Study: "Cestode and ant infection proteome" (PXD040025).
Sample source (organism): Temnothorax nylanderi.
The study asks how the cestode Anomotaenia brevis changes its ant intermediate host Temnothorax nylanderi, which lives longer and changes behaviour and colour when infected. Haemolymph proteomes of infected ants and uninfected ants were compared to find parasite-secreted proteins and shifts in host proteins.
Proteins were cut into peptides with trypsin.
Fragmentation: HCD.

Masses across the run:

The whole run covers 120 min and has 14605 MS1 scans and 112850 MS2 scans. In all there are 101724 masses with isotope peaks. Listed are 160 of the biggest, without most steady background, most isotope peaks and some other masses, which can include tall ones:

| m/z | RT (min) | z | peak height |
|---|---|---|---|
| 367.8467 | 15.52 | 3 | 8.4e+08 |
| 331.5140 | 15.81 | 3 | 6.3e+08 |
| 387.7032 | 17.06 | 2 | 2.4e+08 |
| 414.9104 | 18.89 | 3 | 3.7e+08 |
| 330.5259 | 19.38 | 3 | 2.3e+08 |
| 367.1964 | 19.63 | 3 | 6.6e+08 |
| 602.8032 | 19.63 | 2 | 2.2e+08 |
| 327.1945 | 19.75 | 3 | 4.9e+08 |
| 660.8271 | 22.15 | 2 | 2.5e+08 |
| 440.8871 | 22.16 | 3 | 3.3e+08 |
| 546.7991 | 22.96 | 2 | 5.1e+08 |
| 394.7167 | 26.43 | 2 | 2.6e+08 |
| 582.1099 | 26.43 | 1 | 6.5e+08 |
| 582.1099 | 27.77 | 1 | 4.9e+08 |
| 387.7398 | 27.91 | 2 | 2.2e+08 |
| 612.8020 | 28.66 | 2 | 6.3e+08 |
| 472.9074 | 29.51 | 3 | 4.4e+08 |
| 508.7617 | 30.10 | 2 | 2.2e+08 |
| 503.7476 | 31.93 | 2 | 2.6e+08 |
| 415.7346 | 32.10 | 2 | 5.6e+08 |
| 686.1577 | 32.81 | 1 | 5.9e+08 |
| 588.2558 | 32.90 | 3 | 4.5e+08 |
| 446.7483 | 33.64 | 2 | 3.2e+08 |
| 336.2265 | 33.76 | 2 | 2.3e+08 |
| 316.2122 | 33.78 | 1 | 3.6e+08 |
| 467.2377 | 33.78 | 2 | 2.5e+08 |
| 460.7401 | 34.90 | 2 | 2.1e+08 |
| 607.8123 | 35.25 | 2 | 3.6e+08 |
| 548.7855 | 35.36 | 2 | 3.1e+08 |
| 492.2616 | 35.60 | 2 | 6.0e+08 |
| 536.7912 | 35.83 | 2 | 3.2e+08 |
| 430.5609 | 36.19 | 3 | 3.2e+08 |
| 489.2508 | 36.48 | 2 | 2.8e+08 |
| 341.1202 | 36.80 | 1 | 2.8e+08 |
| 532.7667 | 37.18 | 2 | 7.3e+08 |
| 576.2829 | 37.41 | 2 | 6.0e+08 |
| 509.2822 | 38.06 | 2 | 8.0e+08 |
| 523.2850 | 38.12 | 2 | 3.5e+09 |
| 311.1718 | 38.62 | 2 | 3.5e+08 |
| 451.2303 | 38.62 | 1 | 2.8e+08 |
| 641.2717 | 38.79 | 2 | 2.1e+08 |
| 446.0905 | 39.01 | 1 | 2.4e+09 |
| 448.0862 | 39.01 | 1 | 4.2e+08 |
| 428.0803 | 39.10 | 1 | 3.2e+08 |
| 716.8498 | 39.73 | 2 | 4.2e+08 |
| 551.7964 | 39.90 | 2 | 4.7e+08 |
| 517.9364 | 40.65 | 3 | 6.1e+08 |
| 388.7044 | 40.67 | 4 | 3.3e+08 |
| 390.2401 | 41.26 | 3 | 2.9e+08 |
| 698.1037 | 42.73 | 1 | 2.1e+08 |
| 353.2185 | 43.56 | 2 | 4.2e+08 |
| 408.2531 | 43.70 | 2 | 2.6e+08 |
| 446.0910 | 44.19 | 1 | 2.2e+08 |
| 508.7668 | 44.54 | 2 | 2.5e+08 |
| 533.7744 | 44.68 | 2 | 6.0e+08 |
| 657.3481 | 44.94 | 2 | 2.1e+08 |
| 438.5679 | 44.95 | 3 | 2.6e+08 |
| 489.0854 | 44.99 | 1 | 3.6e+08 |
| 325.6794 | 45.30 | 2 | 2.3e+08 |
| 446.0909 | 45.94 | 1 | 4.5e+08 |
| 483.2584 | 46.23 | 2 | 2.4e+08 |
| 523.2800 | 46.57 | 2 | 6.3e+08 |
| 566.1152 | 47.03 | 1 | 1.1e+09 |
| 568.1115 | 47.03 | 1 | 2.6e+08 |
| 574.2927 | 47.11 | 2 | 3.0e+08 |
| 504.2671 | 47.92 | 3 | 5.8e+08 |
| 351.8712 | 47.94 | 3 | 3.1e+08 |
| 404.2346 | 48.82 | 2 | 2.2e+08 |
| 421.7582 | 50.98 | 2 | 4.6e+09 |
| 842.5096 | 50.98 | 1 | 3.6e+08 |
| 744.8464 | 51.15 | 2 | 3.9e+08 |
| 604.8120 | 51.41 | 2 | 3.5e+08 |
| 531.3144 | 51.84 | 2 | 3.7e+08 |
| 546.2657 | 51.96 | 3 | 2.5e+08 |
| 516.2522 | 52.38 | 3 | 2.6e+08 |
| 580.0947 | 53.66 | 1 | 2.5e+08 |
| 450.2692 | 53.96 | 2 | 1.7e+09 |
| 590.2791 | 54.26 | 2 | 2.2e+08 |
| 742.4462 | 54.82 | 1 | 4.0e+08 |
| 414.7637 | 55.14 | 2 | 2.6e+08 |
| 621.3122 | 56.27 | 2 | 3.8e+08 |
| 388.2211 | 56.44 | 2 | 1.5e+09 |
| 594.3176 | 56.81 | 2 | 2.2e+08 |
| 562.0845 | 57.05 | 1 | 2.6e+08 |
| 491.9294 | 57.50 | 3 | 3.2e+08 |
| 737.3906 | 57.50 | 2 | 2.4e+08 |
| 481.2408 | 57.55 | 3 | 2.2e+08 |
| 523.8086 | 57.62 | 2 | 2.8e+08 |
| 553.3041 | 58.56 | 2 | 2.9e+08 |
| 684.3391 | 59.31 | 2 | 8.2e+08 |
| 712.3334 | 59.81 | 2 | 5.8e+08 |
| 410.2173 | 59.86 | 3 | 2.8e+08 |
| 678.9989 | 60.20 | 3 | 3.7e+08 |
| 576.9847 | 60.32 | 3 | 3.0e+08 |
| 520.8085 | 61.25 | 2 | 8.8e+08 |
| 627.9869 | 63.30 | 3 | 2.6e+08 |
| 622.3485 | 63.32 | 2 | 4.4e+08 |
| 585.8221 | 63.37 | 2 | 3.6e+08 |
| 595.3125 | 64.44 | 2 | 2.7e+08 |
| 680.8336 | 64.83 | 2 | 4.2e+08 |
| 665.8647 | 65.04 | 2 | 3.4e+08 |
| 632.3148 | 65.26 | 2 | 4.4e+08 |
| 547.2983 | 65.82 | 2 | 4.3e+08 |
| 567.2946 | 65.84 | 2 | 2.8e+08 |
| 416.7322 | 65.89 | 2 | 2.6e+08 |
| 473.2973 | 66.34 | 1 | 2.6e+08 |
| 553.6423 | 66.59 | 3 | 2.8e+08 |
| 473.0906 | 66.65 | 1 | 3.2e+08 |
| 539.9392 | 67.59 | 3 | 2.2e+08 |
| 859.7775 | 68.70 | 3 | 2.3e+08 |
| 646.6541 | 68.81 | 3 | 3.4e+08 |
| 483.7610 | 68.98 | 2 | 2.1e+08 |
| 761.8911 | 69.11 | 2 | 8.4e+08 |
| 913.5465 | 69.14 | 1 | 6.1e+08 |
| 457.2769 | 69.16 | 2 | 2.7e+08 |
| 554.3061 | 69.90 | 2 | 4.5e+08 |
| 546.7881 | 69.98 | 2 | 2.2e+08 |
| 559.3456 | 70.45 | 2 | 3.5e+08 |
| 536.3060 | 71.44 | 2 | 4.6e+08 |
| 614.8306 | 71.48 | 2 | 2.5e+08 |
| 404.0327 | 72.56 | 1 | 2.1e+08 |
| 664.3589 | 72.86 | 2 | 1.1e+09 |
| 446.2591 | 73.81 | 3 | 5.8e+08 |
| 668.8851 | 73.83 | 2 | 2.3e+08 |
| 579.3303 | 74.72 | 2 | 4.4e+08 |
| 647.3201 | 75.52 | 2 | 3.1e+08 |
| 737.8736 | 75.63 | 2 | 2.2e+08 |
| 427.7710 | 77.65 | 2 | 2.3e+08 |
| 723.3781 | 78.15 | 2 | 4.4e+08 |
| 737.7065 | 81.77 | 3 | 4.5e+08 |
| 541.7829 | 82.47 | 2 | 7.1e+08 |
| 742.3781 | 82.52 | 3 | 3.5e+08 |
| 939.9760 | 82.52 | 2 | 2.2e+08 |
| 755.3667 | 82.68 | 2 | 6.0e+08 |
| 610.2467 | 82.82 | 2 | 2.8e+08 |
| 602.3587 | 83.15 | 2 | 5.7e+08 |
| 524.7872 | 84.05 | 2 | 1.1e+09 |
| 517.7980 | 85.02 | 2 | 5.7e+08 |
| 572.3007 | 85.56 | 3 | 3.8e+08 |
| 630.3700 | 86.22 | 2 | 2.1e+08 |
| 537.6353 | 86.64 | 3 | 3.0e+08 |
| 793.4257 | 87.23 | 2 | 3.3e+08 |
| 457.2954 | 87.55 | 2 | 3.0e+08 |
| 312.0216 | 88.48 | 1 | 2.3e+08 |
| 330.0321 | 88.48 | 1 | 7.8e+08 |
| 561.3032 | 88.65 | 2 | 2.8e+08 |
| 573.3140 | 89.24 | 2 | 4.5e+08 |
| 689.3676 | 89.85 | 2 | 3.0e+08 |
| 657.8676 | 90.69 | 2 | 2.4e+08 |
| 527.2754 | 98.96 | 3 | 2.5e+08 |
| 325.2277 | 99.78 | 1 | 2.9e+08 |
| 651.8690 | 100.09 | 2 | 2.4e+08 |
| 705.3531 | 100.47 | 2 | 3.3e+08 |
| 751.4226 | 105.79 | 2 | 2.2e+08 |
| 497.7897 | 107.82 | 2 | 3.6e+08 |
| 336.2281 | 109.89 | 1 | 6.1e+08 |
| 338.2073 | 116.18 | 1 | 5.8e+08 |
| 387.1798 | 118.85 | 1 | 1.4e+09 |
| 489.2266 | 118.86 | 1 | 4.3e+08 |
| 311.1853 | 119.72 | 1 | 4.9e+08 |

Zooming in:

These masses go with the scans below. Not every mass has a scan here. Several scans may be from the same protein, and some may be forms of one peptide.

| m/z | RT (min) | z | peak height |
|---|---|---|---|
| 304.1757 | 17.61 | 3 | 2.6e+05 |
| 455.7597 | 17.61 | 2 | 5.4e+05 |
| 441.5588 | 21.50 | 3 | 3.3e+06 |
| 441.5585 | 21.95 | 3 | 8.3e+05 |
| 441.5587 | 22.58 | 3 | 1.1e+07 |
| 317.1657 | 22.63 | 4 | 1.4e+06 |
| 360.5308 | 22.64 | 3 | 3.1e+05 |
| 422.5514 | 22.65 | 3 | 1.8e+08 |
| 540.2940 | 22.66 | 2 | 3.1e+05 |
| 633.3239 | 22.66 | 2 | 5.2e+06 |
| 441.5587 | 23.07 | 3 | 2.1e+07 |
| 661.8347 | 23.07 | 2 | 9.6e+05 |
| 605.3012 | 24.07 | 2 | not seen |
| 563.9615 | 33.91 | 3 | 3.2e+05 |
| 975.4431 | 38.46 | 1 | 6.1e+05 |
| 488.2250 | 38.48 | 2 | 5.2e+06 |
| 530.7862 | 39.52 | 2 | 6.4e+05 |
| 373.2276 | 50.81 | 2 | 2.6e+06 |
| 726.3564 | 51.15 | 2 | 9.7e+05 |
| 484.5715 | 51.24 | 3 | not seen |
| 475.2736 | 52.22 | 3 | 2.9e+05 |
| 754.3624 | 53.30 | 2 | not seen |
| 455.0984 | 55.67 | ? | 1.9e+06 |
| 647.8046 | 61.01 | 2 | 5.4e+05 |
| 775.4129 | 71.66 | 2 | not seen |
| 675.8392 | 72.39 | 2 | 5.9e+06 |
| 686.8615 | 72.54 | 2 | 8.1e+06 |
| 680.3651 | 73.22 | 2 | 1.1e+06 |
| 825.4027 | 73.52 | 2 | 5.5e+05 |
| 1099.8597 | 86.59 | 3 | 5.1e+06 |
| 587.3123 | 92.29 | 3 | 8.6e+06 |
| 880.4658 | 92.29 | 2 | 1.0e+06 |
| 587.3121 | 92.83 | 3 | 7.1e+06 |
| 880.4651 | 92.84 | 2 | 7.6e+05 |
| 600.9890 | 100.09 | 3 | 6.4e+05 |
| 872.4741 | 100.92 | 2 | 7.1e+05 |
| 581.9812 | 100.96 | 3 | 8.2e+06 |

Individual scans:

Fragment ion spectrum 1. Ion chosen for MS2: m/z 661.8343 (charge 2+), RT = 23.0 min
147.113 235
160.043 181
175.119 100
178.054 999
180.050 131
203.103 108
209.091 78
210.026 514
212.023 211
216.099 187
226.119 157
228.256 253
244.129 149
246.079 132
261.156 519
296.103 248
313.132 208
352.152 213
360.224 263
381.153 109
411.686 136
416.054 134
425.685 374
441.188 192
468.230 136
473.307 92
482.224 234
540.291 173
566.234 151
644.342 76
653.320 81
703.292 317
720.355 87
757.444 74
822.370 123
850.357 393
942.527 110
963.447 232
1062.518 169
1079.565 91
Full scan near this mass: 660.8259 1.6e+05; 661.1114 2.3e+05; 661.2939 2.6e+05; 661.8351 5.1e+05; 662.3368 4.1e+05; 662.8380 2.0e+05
Putative IDs:
- (cam)-GEHGQHFIVNK [leaning]
- GE(cam)HGQHFIVNK [doubtful]
The site of the modification is ambiguous.
Fragment matches (first sequence): y1 at 147.113; a2 at 216.099; y2-17 at 244.129; y2 at 261.156; b6^2 at 352.152; y3 at 360.224; b3 at 381.153; b7^2 at 425.685; y4 at 473.307; b8^2 at 482.224; y9^2 at 540.291; b5 at 566.234; precursor-17^2 at 653.320; b6 at 703.292; y6 at 757.444; a7 at 822.370; b7 at 850.357; y8 at 942.527; b8 at 963.447; b9 at 1062.518; y9 at 1079.565

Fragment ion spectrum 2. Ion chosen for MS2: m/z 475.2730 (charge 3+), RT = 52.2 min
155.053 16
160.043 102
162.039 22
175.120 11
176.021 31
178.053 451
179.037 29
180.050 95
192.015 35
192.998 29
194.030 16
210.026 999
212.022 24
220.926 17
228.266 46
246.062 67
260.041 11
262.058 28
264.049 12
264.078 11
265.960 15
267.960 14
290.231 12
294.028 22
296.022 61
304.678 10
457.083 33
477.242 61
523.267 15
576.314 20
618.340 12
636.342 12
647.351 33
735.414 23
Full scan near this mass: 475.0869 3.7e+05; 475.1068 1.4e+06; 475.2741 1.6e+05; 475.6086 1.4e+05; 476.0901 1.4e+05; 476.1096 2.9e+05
Putative IDs:
- AQVHSIVLVGGSTR [fairly confident]
Fragment matches: y1 at 175.120; y5 at 477.242; b5 at 523.267; y6 at 576.314; b6-18 at 618.340; b6 at 636.342; b7 at 735.414

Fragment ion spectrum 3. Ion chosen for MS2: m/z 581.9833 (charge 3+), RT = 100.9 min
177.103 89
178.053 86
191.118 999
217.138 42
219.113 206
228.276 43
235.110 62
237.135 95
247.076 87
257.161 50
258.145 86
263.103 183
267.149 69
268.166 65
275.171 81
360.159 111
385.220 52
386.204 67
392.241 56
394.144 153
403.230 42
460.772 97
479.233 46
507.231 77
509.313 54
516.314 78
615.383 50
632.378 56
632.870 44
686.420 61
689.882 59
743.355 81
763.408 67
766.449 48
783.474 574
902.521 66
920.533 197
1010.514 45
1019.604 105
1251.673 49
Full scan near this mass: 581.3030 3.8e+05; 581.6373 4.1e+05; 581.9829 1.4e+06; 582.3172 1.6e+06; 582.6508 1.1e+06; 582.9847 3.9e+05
Putative IDs:
- AFFDMIVHPAVLQQK [confident]
Fragment matches: a2 at 191.118; b2 at 219.113; int. FD-28 at 235.110; int. VH at 237.135; int. DM at 247.076; y2-18 at 257.161; y2-17 at 258.145; int. FD at 263.103; int. PAV at 268.166; y2 at 275.171; int. DMI at 360.159; y3-18 at 385.220; y3-17 at 386.204; y7^2 at 392.241; int. FDM at 394.144; y3 at 403.230; y8^2 at 460.772; int. FDMI at 507.231; int. PAVLQ at 509.313; y4 at 516.314; y5 at 615.383; y6 at 686.420; y12^2 at 689.882; y13^2 at 763.408; y7-17 at 766.449; y7 at 783.474; y8 at 920.533; y9 at 1019.604

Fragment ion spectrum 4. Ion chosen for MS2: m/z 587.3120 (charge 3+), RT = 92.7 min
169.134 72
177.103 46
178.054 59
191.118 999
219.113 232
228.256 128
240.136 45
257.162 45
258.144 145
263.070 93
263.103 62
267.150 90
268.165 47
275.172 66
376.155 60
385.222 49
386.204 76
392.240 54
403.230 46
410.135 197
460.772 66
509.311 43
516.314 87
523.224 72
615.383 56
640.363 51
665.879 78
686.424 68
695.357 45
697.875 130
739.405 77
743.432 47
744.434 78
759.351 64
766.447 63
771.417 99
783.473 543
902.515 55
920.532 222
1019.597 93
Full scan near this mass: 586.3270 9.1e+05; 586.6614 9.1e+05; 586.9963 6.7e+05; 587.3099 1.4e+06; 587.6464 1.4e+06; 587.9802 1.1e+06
Relative to scan 3, this peptide measures about 15.99 Da heavier. The peaks in common include that scan's y4, y5, y6, y7, y7^2, y8, y8^2 and y9. Shifted by that mass, divided by the ion's charge: that scan's y12^2 to 697.875, y13^2 to 771.417.
Putative IDs:
- AFFDM(ox)IVHPAVLQQK [confident]
Fragment matches: a2 at 191.118; b2 at 219.113; y2-18 at 257.162; y2-17 at 258.144; int. DM(ox) at 263.070; int. FD at 263.103; int. PAV at 268.165; y2 at 275.172; int. DM(ox)I at 376.155; y3-18 at 385.222; y3-17 at 386.204; y7^2 at 392.240; y3 at 403.230; int. FDM(ox) at 410.135; y8^2 at 460.772; int. PAVLQ at 509.311; y4 at 516.314; int. FDM(ox)I at 523.224; y5 at 615.383; y11^2 at 640.363; y12-64^2 at 665.879; y6 at 686.424; y12^2 at 697.875; y7-17 at 766.447; y13^2 at 771.417; y7 at 783.473; y8 at 920.532; y9 at 1019.597

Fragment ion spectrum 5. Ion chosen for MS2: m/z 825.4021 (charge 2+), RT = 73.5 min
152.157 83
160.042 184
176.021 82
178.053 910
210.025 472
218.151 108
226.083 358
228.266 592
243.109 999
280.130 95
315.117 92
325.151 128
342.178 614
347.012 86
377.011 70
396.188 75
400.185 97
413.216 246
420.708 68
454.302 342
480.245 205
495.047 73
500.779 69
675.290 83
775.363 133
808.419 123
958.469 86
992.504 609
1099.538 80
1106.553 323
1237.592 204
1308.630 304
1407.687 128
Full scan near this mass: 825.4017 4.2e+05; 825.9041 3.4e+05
Putative IDs:
- NQVAMNPSNTIFDAK [confident]
Fragment matches: y2 at 218.151; b2-17 at 226.083; b2 at 243.109; b3-17 at 325.151; b3 at 342.178; b4-17 at 396.188; int. PSNT at 400.185; b4 at 413.216; y4 at 480.245; y7 at 808.419; y9 at 992.504; y10 at 1106.553; y11 at 1237.592; y12 at 1308.630; y13 at 1407.687

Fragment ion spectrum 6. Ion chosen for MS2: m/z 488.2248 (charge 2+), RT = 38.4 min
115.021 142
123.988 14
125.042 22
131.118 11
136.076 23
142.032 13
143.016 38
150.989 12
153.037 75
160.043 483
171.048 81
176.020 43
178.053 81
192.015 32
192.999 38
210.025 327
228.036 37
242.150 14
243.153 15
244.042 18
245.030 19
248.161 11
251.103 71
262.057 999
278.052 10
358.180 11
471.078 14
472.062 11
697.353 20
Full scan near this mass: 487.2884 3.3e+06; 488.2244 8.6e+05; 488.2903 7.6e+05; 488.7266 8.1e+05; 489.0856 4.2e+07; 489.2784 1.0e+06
Putative IDs:
- DYNTSFTK [fairly confident]
Fragment matches: imm(Y) at 136.076; y2 at 248.161; a2 at 251.103; y6 at 697.353

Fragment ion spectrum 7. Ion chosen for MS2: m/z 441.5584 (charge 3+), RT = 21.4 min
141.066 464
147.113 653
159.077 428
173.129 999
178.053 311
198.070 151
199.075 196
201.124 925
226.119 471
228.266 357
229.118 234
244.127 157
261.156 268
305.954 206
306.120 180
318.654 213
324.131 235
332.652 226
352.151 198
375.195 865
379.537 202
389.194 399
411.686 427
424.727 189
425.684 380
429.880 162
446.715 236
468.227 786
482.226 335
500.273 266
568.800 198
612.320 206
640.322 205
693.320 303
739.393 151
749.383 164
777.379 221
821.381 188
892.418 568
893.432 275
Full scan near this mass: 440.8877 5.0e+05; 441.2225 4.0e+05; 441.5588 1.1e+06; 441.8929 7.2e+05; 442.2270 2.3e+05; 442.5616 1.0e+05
Putative IDs:
- GEHGQH(cam)FIVNK [leaning]
Fragment matches: y1 at 147.113; a2 at 159.077; y2-17 at 244.127; y2 at 261.156; b3-18 at 306.120; b3 at 324.131; b6^2 at 352.151; y9^3 at 379.537; b7^2 at 425.684; b8^2 at 482.226; y8^2 at 500.273; y9^2 at 568.800

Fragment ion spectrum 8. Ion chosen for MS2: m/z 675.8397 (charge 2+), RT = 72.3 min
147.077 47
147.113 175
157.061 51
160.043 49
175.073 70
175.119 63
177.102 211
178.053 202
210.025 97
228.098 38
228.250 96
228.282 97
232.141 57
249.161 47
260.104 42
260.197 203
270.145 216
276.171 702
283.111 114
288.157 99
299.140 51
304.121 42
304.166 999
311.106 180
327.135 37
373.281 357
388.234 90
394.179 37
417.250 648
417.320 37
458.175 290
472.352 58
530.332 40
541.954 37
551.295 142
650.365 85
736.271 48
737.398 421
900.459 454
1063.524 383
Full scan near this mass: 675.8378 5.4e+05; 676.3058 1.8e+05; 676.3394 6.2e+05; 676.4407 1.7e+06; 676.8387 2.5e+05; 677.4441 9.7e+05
Putative IDs:
- SSIYYSVYGVGR [confident]
Fragment matches: a2 at 147.077; b2-18 at 157.061; b2 at 175.073; y1 at 175.119; y2 at 232.141; b3-18 at 270.145; b3 at 288.157; y4 at 388.234; y5 at 551.295; y6 at 650.365; y7 at 737.398; y8 at 900.459; y9 at 1063.524

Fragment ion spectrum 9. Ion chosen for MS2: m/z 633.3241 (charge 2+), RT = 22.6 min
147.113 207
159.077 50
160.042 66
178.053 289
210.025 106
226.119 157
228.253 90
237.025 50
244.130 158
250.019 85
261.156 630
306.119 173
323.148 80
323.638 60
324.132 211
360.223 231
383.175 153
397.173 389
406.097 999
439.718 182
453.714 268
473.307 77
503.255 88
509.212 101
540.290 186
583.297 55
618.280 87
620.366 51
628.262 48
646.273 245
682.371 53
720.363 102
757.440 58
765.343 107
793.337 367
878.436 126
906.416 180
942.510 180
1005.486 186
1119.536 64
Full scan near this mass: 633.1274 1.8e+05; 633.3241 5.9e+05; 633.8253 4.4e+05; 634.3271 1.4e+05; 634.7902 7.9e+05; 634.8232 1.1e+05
Putative IDs:
- GEHGQHFIVNK [confident]
Fragment matches: y1 at 147.113; a2 at 159.077; y2-17 at 244.130; y2 at 261.156; b3-18 at 306.119; int. HGQ at 323.148; b6^2 at 323.638; b3 at 324.132; y3 at 360.223; b7^2 at 397.173; b8^2 at 453.714; y4 at 473.307; b9^2 at 503.255; b5 at 509.212; y9^2 at 540.290; y5 at 620.366; b6-18 at 628.262; b6 at 646.273; y6 at 757.440; a7 at 765.343; b7 at 793.337; b8 at 906.416; y8 at 942.510; b9 at 1005.486; b10 at 1119.536

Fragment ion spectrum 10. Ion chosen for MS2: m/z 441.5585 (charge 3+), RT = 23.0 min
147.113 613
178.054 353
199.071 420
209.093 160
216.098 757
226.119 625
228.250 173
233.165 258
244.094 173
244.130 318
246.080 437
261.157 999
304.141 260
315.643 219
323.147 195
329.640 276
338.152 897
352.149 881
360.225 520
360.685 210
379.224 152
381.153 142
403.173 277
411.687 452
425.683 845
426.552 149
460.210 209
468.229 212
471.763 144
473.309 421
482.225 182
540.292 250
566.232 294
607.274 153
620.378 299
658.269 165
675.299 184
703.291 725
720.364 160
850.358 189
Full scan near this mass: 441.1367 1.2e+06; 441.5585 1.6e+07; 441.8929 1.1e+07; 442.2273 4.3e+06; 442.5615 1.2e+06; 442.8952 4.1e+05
Against scan 9, the neutral mass is about 57.02 Da heavier. The peaks in common include scan 9's y1, y2, y3, y4, y5 and y9^2. Shifted by that mass, divided by the ion's charge: scan 9's b3 to 381.153, b5 to 566.232, b6 to 703.291, b6^2 to 352.149, b7 to 850.358.
Putative IDs:
- (cam)-GEHGQHFIVNK [leaning]
Fragment matches: y1 at 147.113; a2 at 216.098; b2 at 244.094; y2-17 at 244.130; y2 at 261.157; int. HGQ at 323.147; b6^2 at 352.149; y3 at 360.225; y6^2 at 379.224; b3 at 381.153; b7^2 at 425.683; y8^2 at 471.763; y4 at 473.309; b8^2 at 482.225; y9^2 at 540.292; b5 at 566.232; y5 at 620.378; a6 at 675.299; b6 at 703.291; b7 at 850.358

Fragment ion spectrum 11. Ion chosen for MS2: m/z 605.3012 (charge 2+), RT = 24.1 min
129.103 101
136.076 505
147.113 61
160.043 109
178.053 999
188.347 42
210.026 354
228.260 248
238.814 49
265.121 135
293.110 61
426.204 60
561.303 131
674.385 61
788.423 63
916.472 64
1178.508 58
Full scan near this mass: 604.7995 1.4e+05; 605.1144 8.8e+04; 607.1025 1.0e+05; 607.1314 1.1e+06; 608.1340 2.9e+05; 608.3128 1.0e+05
Putative IDs:
- YEQNLSQQAK as its M+1 isotope [confident]
Fragment matches: y1-18 at 129.103; imm(Y) at 136.076; y1 at 147.113; a2 at 265.121; b2 at 293.110; y5 at 561.303; y6 at 674.385; y7 at 788.423; y8 at 916.472

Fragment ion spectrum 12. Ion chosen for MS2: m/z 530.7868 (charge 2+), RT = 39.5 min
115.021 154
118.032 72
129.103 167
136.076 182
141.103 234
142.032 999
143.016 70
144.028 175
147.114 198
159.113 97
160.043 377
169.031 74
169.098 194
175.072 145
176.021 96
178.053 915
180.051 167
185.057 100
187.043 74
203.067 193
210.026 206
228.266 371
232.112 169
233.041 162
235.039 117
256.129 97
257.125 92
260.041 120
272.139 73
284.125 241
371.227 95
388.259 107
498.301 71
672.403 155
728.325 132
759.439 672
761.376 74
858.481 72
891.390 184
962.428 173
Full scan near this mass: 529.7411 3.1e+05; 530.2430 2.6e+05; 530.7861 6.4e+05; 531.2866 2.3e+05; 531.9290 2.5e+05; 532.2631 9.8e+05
Putative IDs:
- DSVSGVQQLK [confident]
Fragment matches: y1-18 at 129.103; y1 at 147.114; a2 at 175.072; b2-18 at 185.057; b2 at 203.067; b3-18 at 284.125; y3-17 at 371.227; y3 at 388.259; y6 at 672.403; y7 at 759.439

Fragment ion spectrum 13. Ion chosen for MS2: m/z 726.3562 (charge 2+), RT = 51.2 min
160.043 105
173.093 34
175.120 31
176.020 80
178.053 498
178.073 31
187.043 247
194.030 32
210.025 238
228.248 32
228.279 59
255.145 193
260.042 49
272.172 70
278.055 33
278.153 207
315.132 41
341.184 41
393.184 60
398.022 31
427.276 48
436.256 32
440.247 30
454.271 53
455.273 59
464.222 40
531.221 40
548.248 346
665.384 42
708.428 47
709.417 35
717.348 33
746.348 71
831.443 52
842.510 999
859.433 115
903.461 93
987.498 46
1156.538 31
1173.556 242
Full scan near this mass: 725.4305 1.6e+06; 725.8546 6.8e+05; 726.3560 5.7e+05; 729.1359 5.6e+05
Putative IDs:
- RFEDPTIQADMK as its M+1 isotope [confident]
Fragment matches: y2 at 278.153; int. QAD at 315.132; y3 at 393.184; y4 at 464.222; b4-17 at 531.221; b4 at 548.248; precursor-17^2 at 717.348; b6 at 746.348; a7 at 831.443; b7 at 859.433; y8 at 903.461; b8 at 987.498; b10-17 at 1156.538; b10 at 1173.556

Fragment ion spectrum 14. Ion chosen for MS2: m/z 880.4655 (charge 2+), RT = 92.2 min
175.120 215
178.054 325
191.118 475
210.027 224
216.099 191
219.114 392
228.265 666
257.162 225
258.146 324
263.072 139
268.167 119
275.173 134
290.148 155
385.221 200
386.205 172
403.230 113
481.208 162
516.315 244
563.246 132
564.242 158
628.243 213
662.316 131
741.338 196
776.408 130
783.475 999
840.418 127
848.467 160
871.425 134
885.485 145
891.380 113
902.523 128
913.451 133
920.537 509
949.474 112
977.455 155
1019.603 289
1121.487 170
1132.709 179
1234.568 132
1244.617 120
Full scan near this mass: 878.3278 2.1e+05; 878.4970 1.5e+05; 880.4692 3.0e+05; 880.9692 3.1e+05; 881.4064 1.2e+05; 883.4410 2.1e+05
Same neutral mass as scan 4, at another charge. Shared peaks include scan 4's b2, y2, y3, y4, y7, y8 and y9.
Putative IDs:
- AFFDM(ox)IVHPAVLQQK [confident]
Fragment matches: a2 at 191.118; b2 at 219.114; y2-18 at 257.162; y2-17 at 258.146; int. DM(ox) at 263.072; int. PAV at 268.167; y2 at 275.173; y3-18 at 385.221; y3-17 at 386.205; y3 at 403.230; b4 at 481.208; y4 at 516.315; b5 at 628.243; b6 at 741.338; y7 at 783.475; precursor-64^2 at 848.467; y8 at 920.537; b8 at 977.455; y9 at 1019.603; b11 at 1244.617

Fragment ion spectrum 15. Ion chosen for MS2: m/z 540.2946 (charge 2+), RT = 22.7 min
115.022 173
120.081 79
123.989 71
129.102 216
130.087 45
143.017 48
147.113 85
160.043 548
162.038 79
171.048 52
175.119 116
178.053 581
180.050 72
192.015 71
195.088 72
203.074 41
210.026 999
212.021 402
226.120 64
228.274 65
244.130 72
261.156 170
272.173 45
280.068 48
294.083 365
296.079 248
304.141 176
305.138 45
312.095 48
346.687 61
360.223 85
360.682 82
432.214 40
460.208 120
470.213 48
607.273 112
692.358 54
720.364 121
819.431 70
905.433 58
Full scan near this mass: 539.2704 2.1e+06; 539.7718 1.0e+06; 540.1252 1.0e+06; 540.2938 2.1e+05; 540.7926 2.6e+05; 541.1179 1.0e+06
Relative to scan 9, the neutral mass is about 186.06 Da lighter. The two peak together, so the shorter may have broken off the longer in the ion source. Recurring here: scan 9's y1, y2 and y3. Shifted by that mass, divided by the ion's charge: scan 9's b6 to 460.208 (b4 here), b7 to 607.273 (b5 here), b7^2 to 304.141 (b5^2 here), b8 to 720.364 (b6 here), b8^2 to 360.682 (b6^2 here).
Putative IDs:
- HGQHFIVNK [confident]
Fragment matches: imm(F) at 120.081; y1-18 at 129.102; y1-17 at 130.087; y1 at 147.113; b2 at 195.088; y2-17 at 244.130; y2 at 261.156; b5^2 at 304.141; b3-18 at 305.138; y3 at 360.223; b6^2 at 360.682; a4 at 432.214; b4 at 460.208; int. GQHF at 470.213; b5 at 607.273; b6 at 720.364; b7 at 819.431

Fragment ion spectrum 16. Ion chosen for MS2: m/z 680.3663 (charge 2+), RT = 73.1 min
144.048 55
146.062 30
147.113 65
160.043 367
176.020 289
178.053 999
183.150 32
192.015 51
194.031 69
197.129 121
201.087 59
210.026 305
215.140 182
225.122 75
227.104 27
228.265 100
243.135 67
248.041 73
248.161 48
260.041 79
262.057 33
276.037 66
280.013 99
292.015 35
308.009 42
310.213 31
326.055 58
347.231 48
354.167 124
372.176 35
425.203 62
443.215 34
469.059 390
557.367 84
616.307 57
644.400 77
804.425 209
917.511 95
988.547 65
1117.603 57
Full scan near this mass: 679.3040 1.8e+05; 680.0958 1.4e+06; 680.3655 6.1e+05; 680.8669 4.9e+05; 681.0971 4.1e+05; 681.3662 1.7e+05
Putative IDs:
- ELEAIC(cam)SPIVTK [confident]
Fragment matches: y1 at 147.113; a2 at 215.140; b2-18 at 225.122; b2 at 243.135; y2 at 248.161; int. PIV at 310.213; y3 at 347.231; b3-18 at 354.167; b3 at 372.176; b4-18 at 425.203; b4 at 443.215; y5 at 557.367; y6 at 644.400; y7 at 804.425; y8 at 917.511; y9 at 988.547; y10 at 1117.603

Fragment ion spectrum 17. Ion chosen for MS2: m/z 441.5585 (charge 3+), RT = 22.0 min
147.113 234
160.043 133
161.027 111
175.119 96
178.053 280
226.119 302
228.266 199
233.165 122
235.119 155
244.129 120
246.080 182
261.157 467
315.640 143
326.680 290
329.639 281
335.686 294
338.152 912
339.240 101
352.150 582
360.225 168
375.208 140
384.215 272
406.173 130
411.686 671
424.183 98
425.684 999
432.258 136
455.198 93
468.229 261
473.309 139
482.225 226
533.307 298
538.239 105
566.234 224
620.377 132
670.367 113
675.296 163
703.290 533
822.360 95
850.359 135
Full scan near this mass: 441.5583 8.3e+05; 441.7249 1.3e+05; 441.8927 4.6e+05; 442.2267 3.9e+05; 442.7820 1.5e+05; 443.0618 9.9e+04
Compared with scan 9, this peptide measures about 57.02 Da heavier. The peaks in common include that scan's y1, y2, y3, y4 and y5. Moved by the same mass, divided by the ion's charge: that scan's b5 to 566.234, b6 to 703.290, b6^2 to 352.150, b7 to 850.359, b7^2 to 425.684.
Putative IDs:
- (cam)-GEHGQHFIVNK [tentative]
- GEH(cam)GQHFIVNK [doubtful]
The site of the modification is ambiguous.
Fragment matches (first sequence): y1 at 147.113; y2-17 at 244.129; y2 at 261.157; b6^2 at 352.150; y3 at 360.225; b7^2 at 425.684; y4 at 473.309; b8^2 at 482.225; a5 at 538.239; b5 at 566.234; y5 at 620.377; a6 at 675.296; b6 at 703.290; a7 at 822.360; b7 at 850.359

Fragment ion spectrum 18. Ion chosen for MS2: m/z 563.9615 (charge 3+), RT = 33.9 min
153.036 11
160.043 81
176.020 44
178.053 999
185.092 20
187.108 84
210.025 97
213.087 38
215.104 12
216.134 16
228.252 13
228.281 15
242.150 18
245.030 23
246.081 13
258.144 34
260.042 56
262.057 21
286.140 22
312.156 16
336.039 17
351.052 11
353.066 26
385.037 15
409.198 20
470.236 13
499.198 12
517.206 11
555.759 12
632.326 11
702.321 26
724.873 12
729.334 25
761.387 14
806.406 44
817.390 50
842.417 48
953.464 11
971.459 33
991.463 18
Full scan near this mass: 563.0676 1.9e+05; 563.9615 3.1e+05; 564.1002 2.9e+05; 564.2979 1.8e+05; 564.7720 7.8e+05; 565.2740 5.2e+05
Putative IDs:
- LQLESKTQ(deam)ESANNVK [tentative]
Fragment matches: b2 at 242.150; y6 at 632.326; y13^2 at 724.873; y7 at 761.387; y9 at 991.463

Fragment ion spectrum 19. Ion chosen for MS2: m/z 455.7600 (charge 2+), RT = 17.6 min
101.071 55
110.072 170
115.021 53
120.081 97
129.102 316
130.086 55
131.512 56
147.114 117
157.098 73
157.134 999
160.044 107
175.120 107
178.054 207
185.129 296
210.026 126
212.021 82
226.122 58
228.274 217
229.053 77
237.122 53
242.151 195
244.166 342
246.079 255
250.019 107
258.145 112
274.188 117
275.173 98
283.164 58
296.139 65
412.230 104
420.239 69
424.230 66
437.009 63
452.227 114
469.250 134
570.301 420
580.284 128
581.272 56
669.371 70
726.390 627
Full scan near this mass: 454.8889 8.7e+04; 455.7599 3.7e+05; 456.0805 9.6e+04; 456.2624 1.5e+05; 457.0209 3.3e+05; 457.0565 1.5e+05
Putative IDs:
- ALGVTGHQK [confident]
Fragment matches: imm(Q) at 101.071; imm(H) at 110.072; y1-18 at 129.102; y1-17 at 130.086; y1 at 147.114; int. GV at 157.098; a2 at 157.134; b2 at 185.129; b3 at 242.151; y2-17 at 258.145; y2 at 275.173; int. TGH at 296.139; y3 at 412.230; y8^2 at 420.239; y4-17 at 452.227; y4 at 469.250; y5 at 570.301; y6 at 669.371; y7 at 726.390

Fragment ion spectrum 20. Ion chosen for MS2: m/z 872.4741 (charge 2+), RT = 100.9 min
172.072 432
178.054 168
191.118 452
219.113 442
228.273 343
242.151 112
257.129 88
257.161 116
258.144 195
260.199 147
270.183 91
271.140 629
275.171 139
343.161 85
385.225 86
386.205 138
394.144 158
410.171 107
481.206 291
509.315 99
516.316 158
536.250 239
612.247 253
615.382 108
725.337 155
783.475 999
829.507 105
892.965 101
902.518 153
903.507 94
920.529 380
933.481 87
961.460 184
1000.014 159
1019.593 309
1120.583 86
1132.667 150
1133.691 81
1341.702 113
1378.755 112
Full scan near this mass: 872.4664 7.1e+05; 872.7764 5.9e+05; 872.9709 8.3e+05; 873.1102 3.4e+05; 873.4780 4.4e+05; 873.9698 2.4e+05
Same neutral mass as scan 3, in a different charge state and at about the same time. Recurring here: scan 3's b2, y2, y4, y5, y7, y8 and y9.
Putative IDs:
- AFFDMIVHPAVLQQK [fairly confident]
Fragment matches: a2 at 191.118; b2 at 219.113; int. LQ at 242.151; y2-18 at 257.161; y2-17 at 258.144; y2 at 275.171; y3-17 at 386.205; int. FDM at 394.144; int. FFD at 410.171; b4 at 481.206; y4 at 516.316; b5 at 612.247; y5 at 615.382; b6 at 725.337; y7 at 783.475; y8-17 at 903.507; y8 at 920.529; b8 at 961.460; y9 at 1019.593; y10 at 1132.667; b12 at 1341.702; y12 at 1378.755

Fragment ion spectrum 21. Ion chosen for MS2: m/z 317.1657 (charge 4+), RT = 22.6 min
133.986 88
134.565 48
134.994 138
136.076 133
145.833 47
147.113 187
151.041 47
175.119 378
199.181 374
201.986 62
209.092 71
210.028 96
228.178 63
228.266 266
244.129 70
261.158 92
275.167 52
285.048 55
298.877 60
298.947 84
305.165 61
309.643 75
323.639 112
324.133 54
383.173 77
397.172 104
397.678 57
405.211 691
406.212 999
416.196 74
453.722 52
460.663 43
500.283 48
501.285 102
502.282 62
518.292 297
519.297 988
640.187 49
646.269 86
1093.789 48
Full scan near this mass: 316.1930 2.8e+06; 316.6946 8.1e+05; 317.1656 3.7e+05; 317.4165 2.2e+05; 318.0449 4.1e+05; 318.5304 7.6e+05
Same neutral mass as scan 9, at another charge and at about the same time. Recurring here: that scan's b3, b6, b6^2, b7^2, b8^2, y1 and y2.
Putative IDs:
- GEHGQHFIVNK [fairly confident]
Fragment matches: y1 at 147.113; y2-17 at 244.129; y2 at 261.158; b6^2 at 323.639; b3 at 324.133; b7^2 at 397.172; b8^2 at 453.722; b6 at 646.269

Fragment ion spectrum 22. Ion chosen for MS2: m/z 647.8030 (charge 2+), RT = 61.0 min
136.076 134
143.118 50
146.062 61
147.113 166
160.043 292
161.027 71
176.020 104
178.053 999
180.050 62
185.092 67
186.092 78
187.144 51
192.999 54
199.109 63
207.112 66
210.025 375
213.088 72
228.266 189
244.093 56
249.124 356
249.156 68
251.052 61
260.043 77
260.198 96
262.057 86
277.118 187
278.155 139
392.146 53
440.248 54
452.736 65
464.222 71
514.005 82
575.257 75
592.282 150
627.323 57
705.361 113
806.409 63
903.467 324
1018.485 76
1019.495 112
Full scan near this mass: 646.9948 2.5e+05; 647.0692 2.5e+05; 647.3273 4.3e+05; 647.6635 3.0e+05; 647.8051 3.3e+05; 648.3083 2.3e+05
Putative IDs:
- FEDPTIQADMK [confident]
Fragment matches: y1 at 147.113; a2 at 249.124; b2 at 277.118; y2 at 278.155; b3 at 392.146; int. PTIQ at 440.248; y4 at 464.222; y5-17 at 575.257; y5 at 592.282; y6 at 705.361; y7 at 806.409; y8 at 903.467; y9 at 1018.485

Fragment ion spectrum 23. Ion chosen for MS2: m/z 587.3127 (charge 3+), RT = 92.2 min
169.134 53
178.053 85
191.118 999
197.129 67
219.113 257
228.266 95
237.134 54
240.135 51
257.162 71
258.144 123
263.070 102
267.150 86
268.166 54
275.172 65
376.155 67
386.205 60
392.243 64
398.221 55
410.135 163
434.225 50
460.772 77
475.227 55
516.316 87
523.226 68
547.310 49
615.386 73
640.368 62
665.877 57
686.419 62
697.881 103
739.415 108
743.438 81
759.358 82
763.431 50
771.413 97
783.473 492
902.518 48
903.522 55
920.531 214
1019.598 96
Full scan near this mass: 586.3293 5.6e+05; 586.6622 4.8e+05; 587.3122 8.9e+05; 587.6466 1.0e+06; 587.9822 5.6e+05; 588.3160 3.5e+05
The same neutral mass as scan 14, at another charge and at about the same time. The peaks in common include scan 14's b2, y2, y4, y7, y8 and y9.
Putative IDs:
- AFFDM(ox)IVHPAVLQQK [confident]
Fragment matches: a2 at 191.118; b2 at 219.113; int. VH at 237.134; y2-18 at 257.162; y2-17 at 258.144; int. DM(ox) at 263.070; int. PAV at 268.166; y2 at 275.172; int. DM(ox)I at 376.155; y3-17 at 386.205; y7^2 at 392.243; y8^2 at 460.772; y4 at 516.316; int. FDM(ox)I at 523.226; y5 at 615.386; y11^2 at 640.368; y12-64^2 at 665.877; y6 at 686.419; y12^2 at 697.881; y13-64^2 at 739.415; y13^2 at 771.413; y7 at 783.473; y8-17 at 903.522; y8 at 920.531; y9 at 1019.598

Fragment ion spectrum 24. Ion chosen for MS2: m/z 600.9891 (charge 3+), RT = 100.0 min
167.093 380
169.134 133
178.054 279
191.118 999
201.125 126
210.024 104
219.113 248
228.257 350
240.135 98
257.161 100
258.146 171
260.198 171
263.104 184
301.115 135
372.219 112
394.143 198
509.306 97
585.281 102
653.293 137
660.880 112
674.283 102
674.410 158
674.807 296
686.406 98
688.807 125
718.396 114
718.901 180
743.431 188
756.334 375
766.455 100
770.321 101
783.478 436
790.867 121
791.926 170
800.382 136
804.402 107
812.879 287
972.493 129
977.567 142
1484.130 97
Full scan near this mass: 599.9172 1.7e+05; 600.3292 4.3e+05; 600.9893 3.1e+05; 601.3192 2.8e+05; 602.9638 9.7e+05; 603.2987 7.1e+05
Putative IDs:
- AFFDMIVH(cam)PAVLQQK [tentative]
Fragment matches: a2 at 191.118; b2 at 219.113; y2-18 at 257.161; y2-17 at 258.146; int. FDM at 394.143; y11^2 at 660.880; y12^2 at 718.396; y12^2+i at 718.901; y7-17 at 766.455; y7 at 783.478; y13^2 at 791.926; y8 at 977.567

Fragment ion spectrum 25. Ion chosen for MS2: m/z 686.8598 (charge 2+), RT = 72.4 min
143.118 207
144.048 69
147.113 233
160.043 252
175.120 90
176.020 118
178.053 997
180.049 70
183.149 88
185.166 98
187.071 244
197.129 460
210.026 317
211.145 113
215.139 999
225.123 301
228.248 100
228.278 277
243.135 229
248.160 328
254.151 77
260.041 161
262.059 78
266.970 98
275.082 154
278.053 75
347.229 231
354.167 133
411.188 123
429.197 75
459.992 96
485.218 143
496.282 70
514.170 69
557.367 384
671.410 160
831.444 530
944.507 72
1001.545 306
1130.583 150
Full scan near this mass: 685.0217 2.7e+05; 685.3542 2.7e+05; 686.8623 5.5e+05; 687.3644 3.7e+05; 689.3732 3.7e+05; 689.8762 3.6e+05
Putative IDs:
- ELEGIC(cam)NPIVTK [confident]
Fragment matches: y1 at 147.113; int. PI-28 at 183.149; int. EG at 187.071; int. PI at 211.145; a2 at 215.139; b2-18 at 225.123; b2 at 243.135; y2 at 248.160; int. C(cam)N at 275.082; y3 at 347.229; b3-18 at 354.167; b4-18 at 411.188; b4 at 429.197; int. IC(cam)NP at 485.218; y5 at 557.367; y6 at 671.410; y7 at 831.444; y9 at 1001.545; y10 at 1130.583

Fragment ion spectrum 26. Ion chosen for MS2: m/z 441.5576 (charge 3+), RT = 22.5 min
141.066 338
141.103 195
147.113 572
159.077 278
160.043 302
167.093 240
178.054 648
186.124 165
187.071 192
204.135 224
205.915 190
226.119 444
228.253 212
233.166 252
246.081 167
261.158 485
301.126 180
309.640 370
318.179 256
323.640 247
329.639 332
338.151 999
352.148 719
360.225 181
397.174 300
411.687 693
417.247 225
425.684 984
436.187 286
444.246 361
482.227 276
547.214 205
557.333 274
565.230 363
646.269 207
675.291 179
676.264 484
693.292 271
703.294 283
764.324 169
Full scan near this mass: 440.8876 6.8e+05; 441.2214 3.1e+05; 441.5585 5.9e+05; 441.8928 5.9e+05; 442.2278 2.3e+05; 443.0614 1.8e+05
Putative IDs:
- GEHGQH(cam)FIVNK [doubtful]
- GEH(cam)GQHFIVNK [doubtful]
The site of the modification is ambiguous.
Fragment matches (first sequence): y1 at 147.113; a2 at 159.077; b2 at 187.071; y2 at 261.158; b6^2 at 352.148; y3 at 360.225; b7^2 at 425.684; b8^2 at 482.227; b6 at 703.294

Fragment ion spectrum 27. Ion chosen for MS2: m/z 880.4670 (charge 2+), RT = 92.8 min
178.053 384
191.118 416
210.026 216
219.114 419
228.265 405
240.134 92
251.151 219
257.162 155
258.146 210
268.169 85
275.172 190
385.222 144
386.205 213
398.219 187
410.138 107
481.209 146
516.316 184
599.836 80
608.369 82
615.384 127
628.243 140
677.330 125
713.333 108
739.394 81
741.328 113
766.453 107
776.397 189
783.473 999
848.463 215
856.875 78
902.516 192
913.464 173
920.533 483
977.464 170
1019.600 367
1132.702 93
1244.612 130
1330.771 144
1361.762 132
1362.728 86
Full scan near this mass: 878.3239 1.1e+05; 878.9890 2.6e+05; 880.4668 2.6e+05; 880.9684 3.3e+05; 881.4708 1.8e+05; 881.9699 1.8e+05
Same precursor as scan 14. The peaks in common include that scan's b6, b8, b11, y2, y4, y7, y8 and y9.
Putative IDs:
- AFFDM(ox)IVHPAVLQQK [confident]
Fragment matches: a2 at 191.118; b2 at 219.114; y2-18 at 257.162; y2-17 at 258.146; int. PAV at 268.169; y2 at 275.172; y3-18 at 385.222; y3-17 at 386.205; int. FDM(ox) at 410.138; b4 at 481.209; y4 at 516.316; y5 at 615.384; b5 at 628.243; b6-64 at 677.330; a6 at 713.333; b6 at 741.328; y7-17 at 766.453; b7-64 at 776.397; y7 at 783.473; precursor-64^2 at 848.463; b8-64 at 913.464; y8 at 920.533; b8 at 977.464; y9 at 1019.600; b11 at 1244.612

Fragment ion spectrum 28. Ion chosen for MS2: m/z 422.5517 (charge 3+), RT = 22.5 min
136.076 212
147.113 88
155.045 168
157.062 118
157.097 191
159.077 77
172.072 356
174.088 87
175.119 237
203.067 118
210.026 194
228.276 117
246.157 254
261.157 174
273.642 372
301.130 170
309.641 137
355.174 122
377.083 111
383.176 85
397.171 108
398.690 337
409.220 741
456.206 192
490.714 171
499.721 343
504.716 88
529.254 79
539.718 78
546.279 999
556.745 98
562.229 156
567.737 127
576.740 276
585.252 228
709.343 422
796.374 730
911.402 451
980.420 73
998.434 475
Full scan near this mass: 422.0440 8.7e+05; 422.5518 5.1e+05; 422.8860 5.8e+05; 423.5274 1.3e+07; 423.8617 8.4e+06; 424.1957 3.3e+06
Same neutral mass as scan 9, in a different charge state and at about the same time. The peaks in common include scan 9's b7^2, y1 and y2.
Putative IDs:
- GEHGQHFIVNK [fairly confident]
Fragment matches: y1 at 147.113; a2 at 159.077; y2 at 261.157; b7^2 at 397.171
Another precursor seems to contribute: VGNSDSYHYAR, 3+, precursor 423.53. Ions: b2 at 157.097; y1 at 175.119; y2 at 246.157; y3 at 409.220; y4 at 546.279; y5 at 709.343; y6 at 796.374; y7 at 911.402; y8 at 998.434

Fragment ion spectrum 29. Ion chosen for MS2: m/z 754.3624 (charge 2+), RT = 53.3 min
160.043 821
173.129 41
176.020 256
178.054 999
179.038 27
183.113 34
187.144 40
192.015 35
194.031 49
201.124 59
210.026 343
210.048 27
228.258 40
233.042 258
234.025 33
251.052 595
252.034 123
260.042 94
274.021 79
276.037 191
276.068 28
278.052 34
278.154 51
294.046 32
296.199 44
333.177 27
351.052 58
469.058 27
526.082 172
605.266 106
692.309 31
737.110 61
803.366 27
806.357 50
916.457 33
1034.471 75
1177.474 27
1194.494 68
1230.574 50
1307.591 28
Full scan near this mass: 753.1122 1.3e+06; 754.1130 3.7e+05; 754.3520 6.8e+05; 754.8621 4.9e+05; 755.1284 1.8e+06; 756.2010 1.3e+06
Putative IDs:
- (cam)-RFEDPTIQADMK [doubtful]
- RFE(cam)DPTIQADMK [doubtful]
The site of the modification is ambiguous.
Fragment matches (first sequence): y2 at 278.154; b4 at 605.266; b6 at 803.366; b7 at 916.457; b10 at 1230.574

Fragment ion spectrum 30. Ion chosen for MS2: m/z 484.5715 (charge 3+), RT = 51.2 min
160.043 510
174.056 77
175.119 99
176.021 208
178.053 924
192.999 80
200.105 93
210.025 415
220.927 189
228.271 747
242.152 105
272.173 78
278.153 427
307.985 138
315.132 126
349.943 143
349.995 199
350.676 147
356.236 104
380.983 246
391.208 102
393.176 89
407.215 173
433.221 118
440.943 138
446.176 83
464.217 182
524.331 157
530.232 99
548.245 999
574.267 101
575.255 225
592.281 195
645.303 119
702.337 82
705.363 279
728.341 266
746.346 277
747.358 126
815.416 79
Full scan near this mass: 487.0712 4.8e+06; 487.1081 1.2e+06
Putative IDs:
- RFEDPTIQADMK as its M+1 isotope [confident]
Fragment matches: y2 at 278.153; int. QAD at 315.132; y3 at 393.176; b3 at 433.221; y4 at 464.217; b4-18 at 530.232; b4 at 548.245; y10^2 at 574.267; y5-17 at 575.255; y5 at 592.281; b5 at 645.303; y6 at 705.363; b6-18 at 728.341; b6 at 746.346

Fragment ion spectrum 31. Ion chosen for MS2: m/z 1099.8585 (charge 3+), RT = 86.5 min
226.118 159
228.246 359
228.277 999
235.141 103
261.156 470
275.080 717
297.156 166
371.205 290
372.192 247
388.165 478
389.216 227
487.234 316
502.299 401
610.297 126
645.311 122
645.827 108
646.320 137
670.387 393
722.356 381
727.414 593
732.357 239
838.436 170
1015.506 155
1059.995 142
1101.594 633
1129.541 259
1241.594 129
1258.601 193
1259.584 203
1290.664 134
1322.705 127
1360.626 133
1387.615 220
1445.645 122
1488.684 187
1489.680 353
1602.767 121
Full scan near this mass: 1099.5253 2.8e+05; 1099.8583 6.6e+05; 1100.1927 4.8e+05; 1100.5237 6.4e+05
Putative IDs:
- NC(cam)IVTKPEEFAATYALTEENC(cam)QGPALQNK as its M+1 isotope [confident]
Fragment matches: int. GPA at 226.118; y2 at 261.156; b2 at 275.080; y3-18 at 371.205; y3-17 at 372.192; b3 at 388.165; y3 at 389.216; b4 at 487.234; y4 at 502.299; b11^2 at 645.311; y6 at 670.387; b13-18^2 at 722.356; y7 at 727.414; y8-17 at 838.436; y9 at 1015.506; y10 at 1129.541; y11 at 1258.601; y12 at 1387.615; b26-18^2 at 1445.645; y13 at 1488.684; y13+i at 1489.680

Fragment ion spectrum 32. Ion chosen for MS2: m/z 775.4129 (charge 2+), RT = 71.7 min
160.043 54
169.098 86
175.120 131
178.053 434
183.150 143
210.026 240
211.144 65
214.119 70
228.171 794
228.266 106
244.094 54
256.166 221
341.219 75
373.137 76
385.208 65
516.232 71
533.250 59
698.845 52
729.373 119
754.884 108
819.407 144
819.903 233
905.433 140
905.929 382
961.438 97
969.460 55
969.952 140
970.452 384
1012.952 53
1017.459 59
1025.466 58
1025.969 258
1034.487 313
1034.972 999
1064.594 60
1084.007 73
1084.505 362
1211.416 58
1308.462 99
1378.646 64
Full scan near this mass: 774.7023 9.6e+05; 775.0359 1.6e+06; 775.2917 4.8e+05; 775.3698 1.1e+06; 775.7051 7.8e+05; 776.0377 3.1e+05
Putative IDs: not identified

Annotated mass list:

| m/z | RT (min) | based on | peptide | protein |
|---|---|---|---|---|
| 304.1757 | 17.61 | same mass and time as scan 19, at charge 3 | ALGVTGHQK | a variant or close relative of Vitellogenin (A0A4S2JB42) |
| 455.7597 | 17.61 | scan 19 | ALGVTGHQK | a variant or close relative of Vitellogenin (A0A4S2JB42) |
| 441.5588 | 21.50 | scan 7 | GEHGQH(cam)FIVNK (uncertain) | a variant or close relative of Vitellogenin (A0A4S2JB42), if the peptide is right |
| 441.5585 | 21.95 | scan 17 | (cam)-GEHGQHFIVNK (uncertain) | a variant or close relative of Vitellogenin (A0A4S2JB42), if the peptide is right |
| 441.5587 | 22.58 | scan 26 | GEHGQH(cam)FIVNK (only a guess) | a variant or close relative of Vitellogenin (A0A4S2JB42), if the peptide is right |
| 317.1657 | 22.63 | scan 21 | GEHGQHFIVNK | a variant or close relative of Vitellogenin (A0A4S2JB42) |
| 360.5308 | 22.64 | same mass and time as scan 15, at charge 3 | HGQHFIVNK | a variant or close relative of Vitellogenin (A0A4S2JB42) |
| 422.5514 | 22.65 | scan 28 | GEHGQHFIVNK | a variant or close relative of Vitellogenin (A0A4S2JB42) |
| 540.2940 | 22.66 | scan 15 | HGQHFIVNK | a variant or close relative of Vitellogenin (A0A4S2JB42) |
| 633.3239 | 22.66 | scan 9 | GEHGQHFIVNK | a variant or close relative of Vitellogenin (A0A4S2JB42) |
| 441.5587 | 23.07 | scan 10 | (cam)-GEHGQHFIVNK (uncertain) | a variant or close relative of Vitellogenin (A0A4S2JB42), if the peptide is right |
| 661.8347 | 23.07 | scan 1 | (cam)-GEHGQHFIVNK (uncertain) | a variant or close relative of Vitellogenin (A0A4S2JB42), if the peptide is right |
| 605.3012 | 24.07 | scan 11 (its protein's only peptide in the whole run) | YEQNLSQQAK as its M+1 isotope | ADP-ribosylation factor GTPase-activating protein 2 isoform X1 (A0A6J1Q8G5) (rests on one peptide) |
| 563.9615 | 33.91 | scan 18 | LQLESKTQ(deam)ESANNVK (only a guess) | a variant or close relative of Vitellogenin (A0A4S2JB42), if the peptide is right |
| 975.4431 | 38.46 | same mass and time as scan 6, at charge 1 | DYNTSFTK | a variant or close relative of Vitellogenin (A0A4S2JB42) |
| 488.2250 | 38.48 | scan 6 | DYNTSFTK | a variant or close relative of Vitellogenin (A0A4S2JB42) |
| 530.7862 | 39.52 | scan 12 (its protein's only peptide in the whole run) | DSVSGVQQLK | Malignant T-cell-amplified sequence 1 homolog (A0A6J1QJL2) (rests on one peptide) |
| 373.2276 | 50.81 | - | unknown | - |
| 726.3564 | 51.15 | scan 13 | RFEDPTIQADMK as its M+1 isotope | Heat shock 70 kDa protein cognate 4 (A0A6J1PDX1) |
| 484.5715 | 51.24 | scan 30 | RFEDPTIQADMK as its M+1 isotope | Heat shock 70 kDa protein cognate 4 (A0A6J1PDX1) |
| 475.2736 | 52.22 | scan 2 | AQVHSIVLVGGSTR | a variant or close relative of Heat shock 70 kDa protein cognate 4 (A0A6J1PDX1) |
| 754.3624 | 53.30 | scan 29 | (cam)-RFEDPTIQADMK (only a guess) | Heat shock 70 kDa protein cognate 4 (A0A6J1PDX1), if the peptide is right |
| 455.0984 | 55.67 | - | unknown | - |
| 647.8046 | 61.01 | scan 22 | FEDPTIQADMK | Heat shock 70 kDa protein cognate 4 (A0A6J1PDX1) |
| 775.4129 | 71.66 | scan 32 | unknown | - |
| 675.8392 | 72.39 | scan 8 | SSIYYSVYGVGR | a variant or close relative of Vitellogenin (A0A4S2JB42) |
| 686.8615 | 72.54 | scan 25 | ELEGIC(cam)NPIVTK | Heat shock 70 kDa protein cognate 4 (A0A6J1PDX1) |
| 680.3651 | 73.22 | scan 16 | ELEAIC(cam)SPIVTK | a variant or close relative of Heat shock 70 kDa protein cognate 4 (A0A6J1PDX1) |
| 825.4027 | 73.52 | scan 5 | NQVAMNPSNTIFDAK | a variant or close relative of Heat shock 70 kDa protein cognate 4 (A0A6J1PDX1) |
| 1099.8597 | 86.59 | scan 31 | NC(cam)IVTKPEEFAATYALTEENC(cam)QGPALQNK as its M+1 isotope | a variant or close relative of Vitellogenin (A0A4S2JB42) |
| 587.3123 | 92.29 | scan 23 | AFFDM(ox)IVHPAVLQQK | a variant or close relative of Vitellogenin (A0A4S2JB42) |
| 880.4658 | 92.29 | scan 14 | AFFDM(ox)IVHPAVLQQK | a variant or close relative of Vitellogenin (A0A4S2JB42) |
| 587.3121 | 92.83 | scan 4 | AFFDM(ox)IVHPAVLQQK | a variant or close relative of Vitellogenin (A0A4S2JB42) |
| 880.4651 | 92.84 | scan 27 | AFFDM(ox)IVHPAVLQQK | a variant or close relative of Vitellogenin (A0A4S2JB42) |
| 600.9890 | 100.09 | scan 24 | AFFDMIVH(cam)PAVLQQK (only a guess) | a variant or close relative of Vitellogenin (A0A4S2JB42), if the peptide is right |
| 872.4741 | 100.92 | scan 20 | AFFDMIVHPAVLQQK | a variant or close relative of Vitellogenin (A0A4S2JB42) |
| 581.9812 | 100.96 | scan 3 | AFFDMIVHPAVLQQK | a variant or close relative of Vitellogenin (A0A4S2JB42) |

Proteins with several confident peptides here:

- Scans 2, 5, 13, 16, 22, 25 and 30: 6 peptides of Heat shock 70 kDa protein cognate 4 (LOC112451980, A0A6J1PDX1, Temnothorax curvispinosus) or of its close relatives. Scan 29 may belong here too.
- Scans 3, 4, 6, 8, 9, 14, 15, 19, 20, 21, 23, 27, 28 and 31: 7 peptides of Vitellogenin (DBV15_01195, A0A4S2JB42, Temnothorax longispinosus) or of its close relatives. Scans 1, 7, 10, 17, 18, 24 and 26 may belong here too.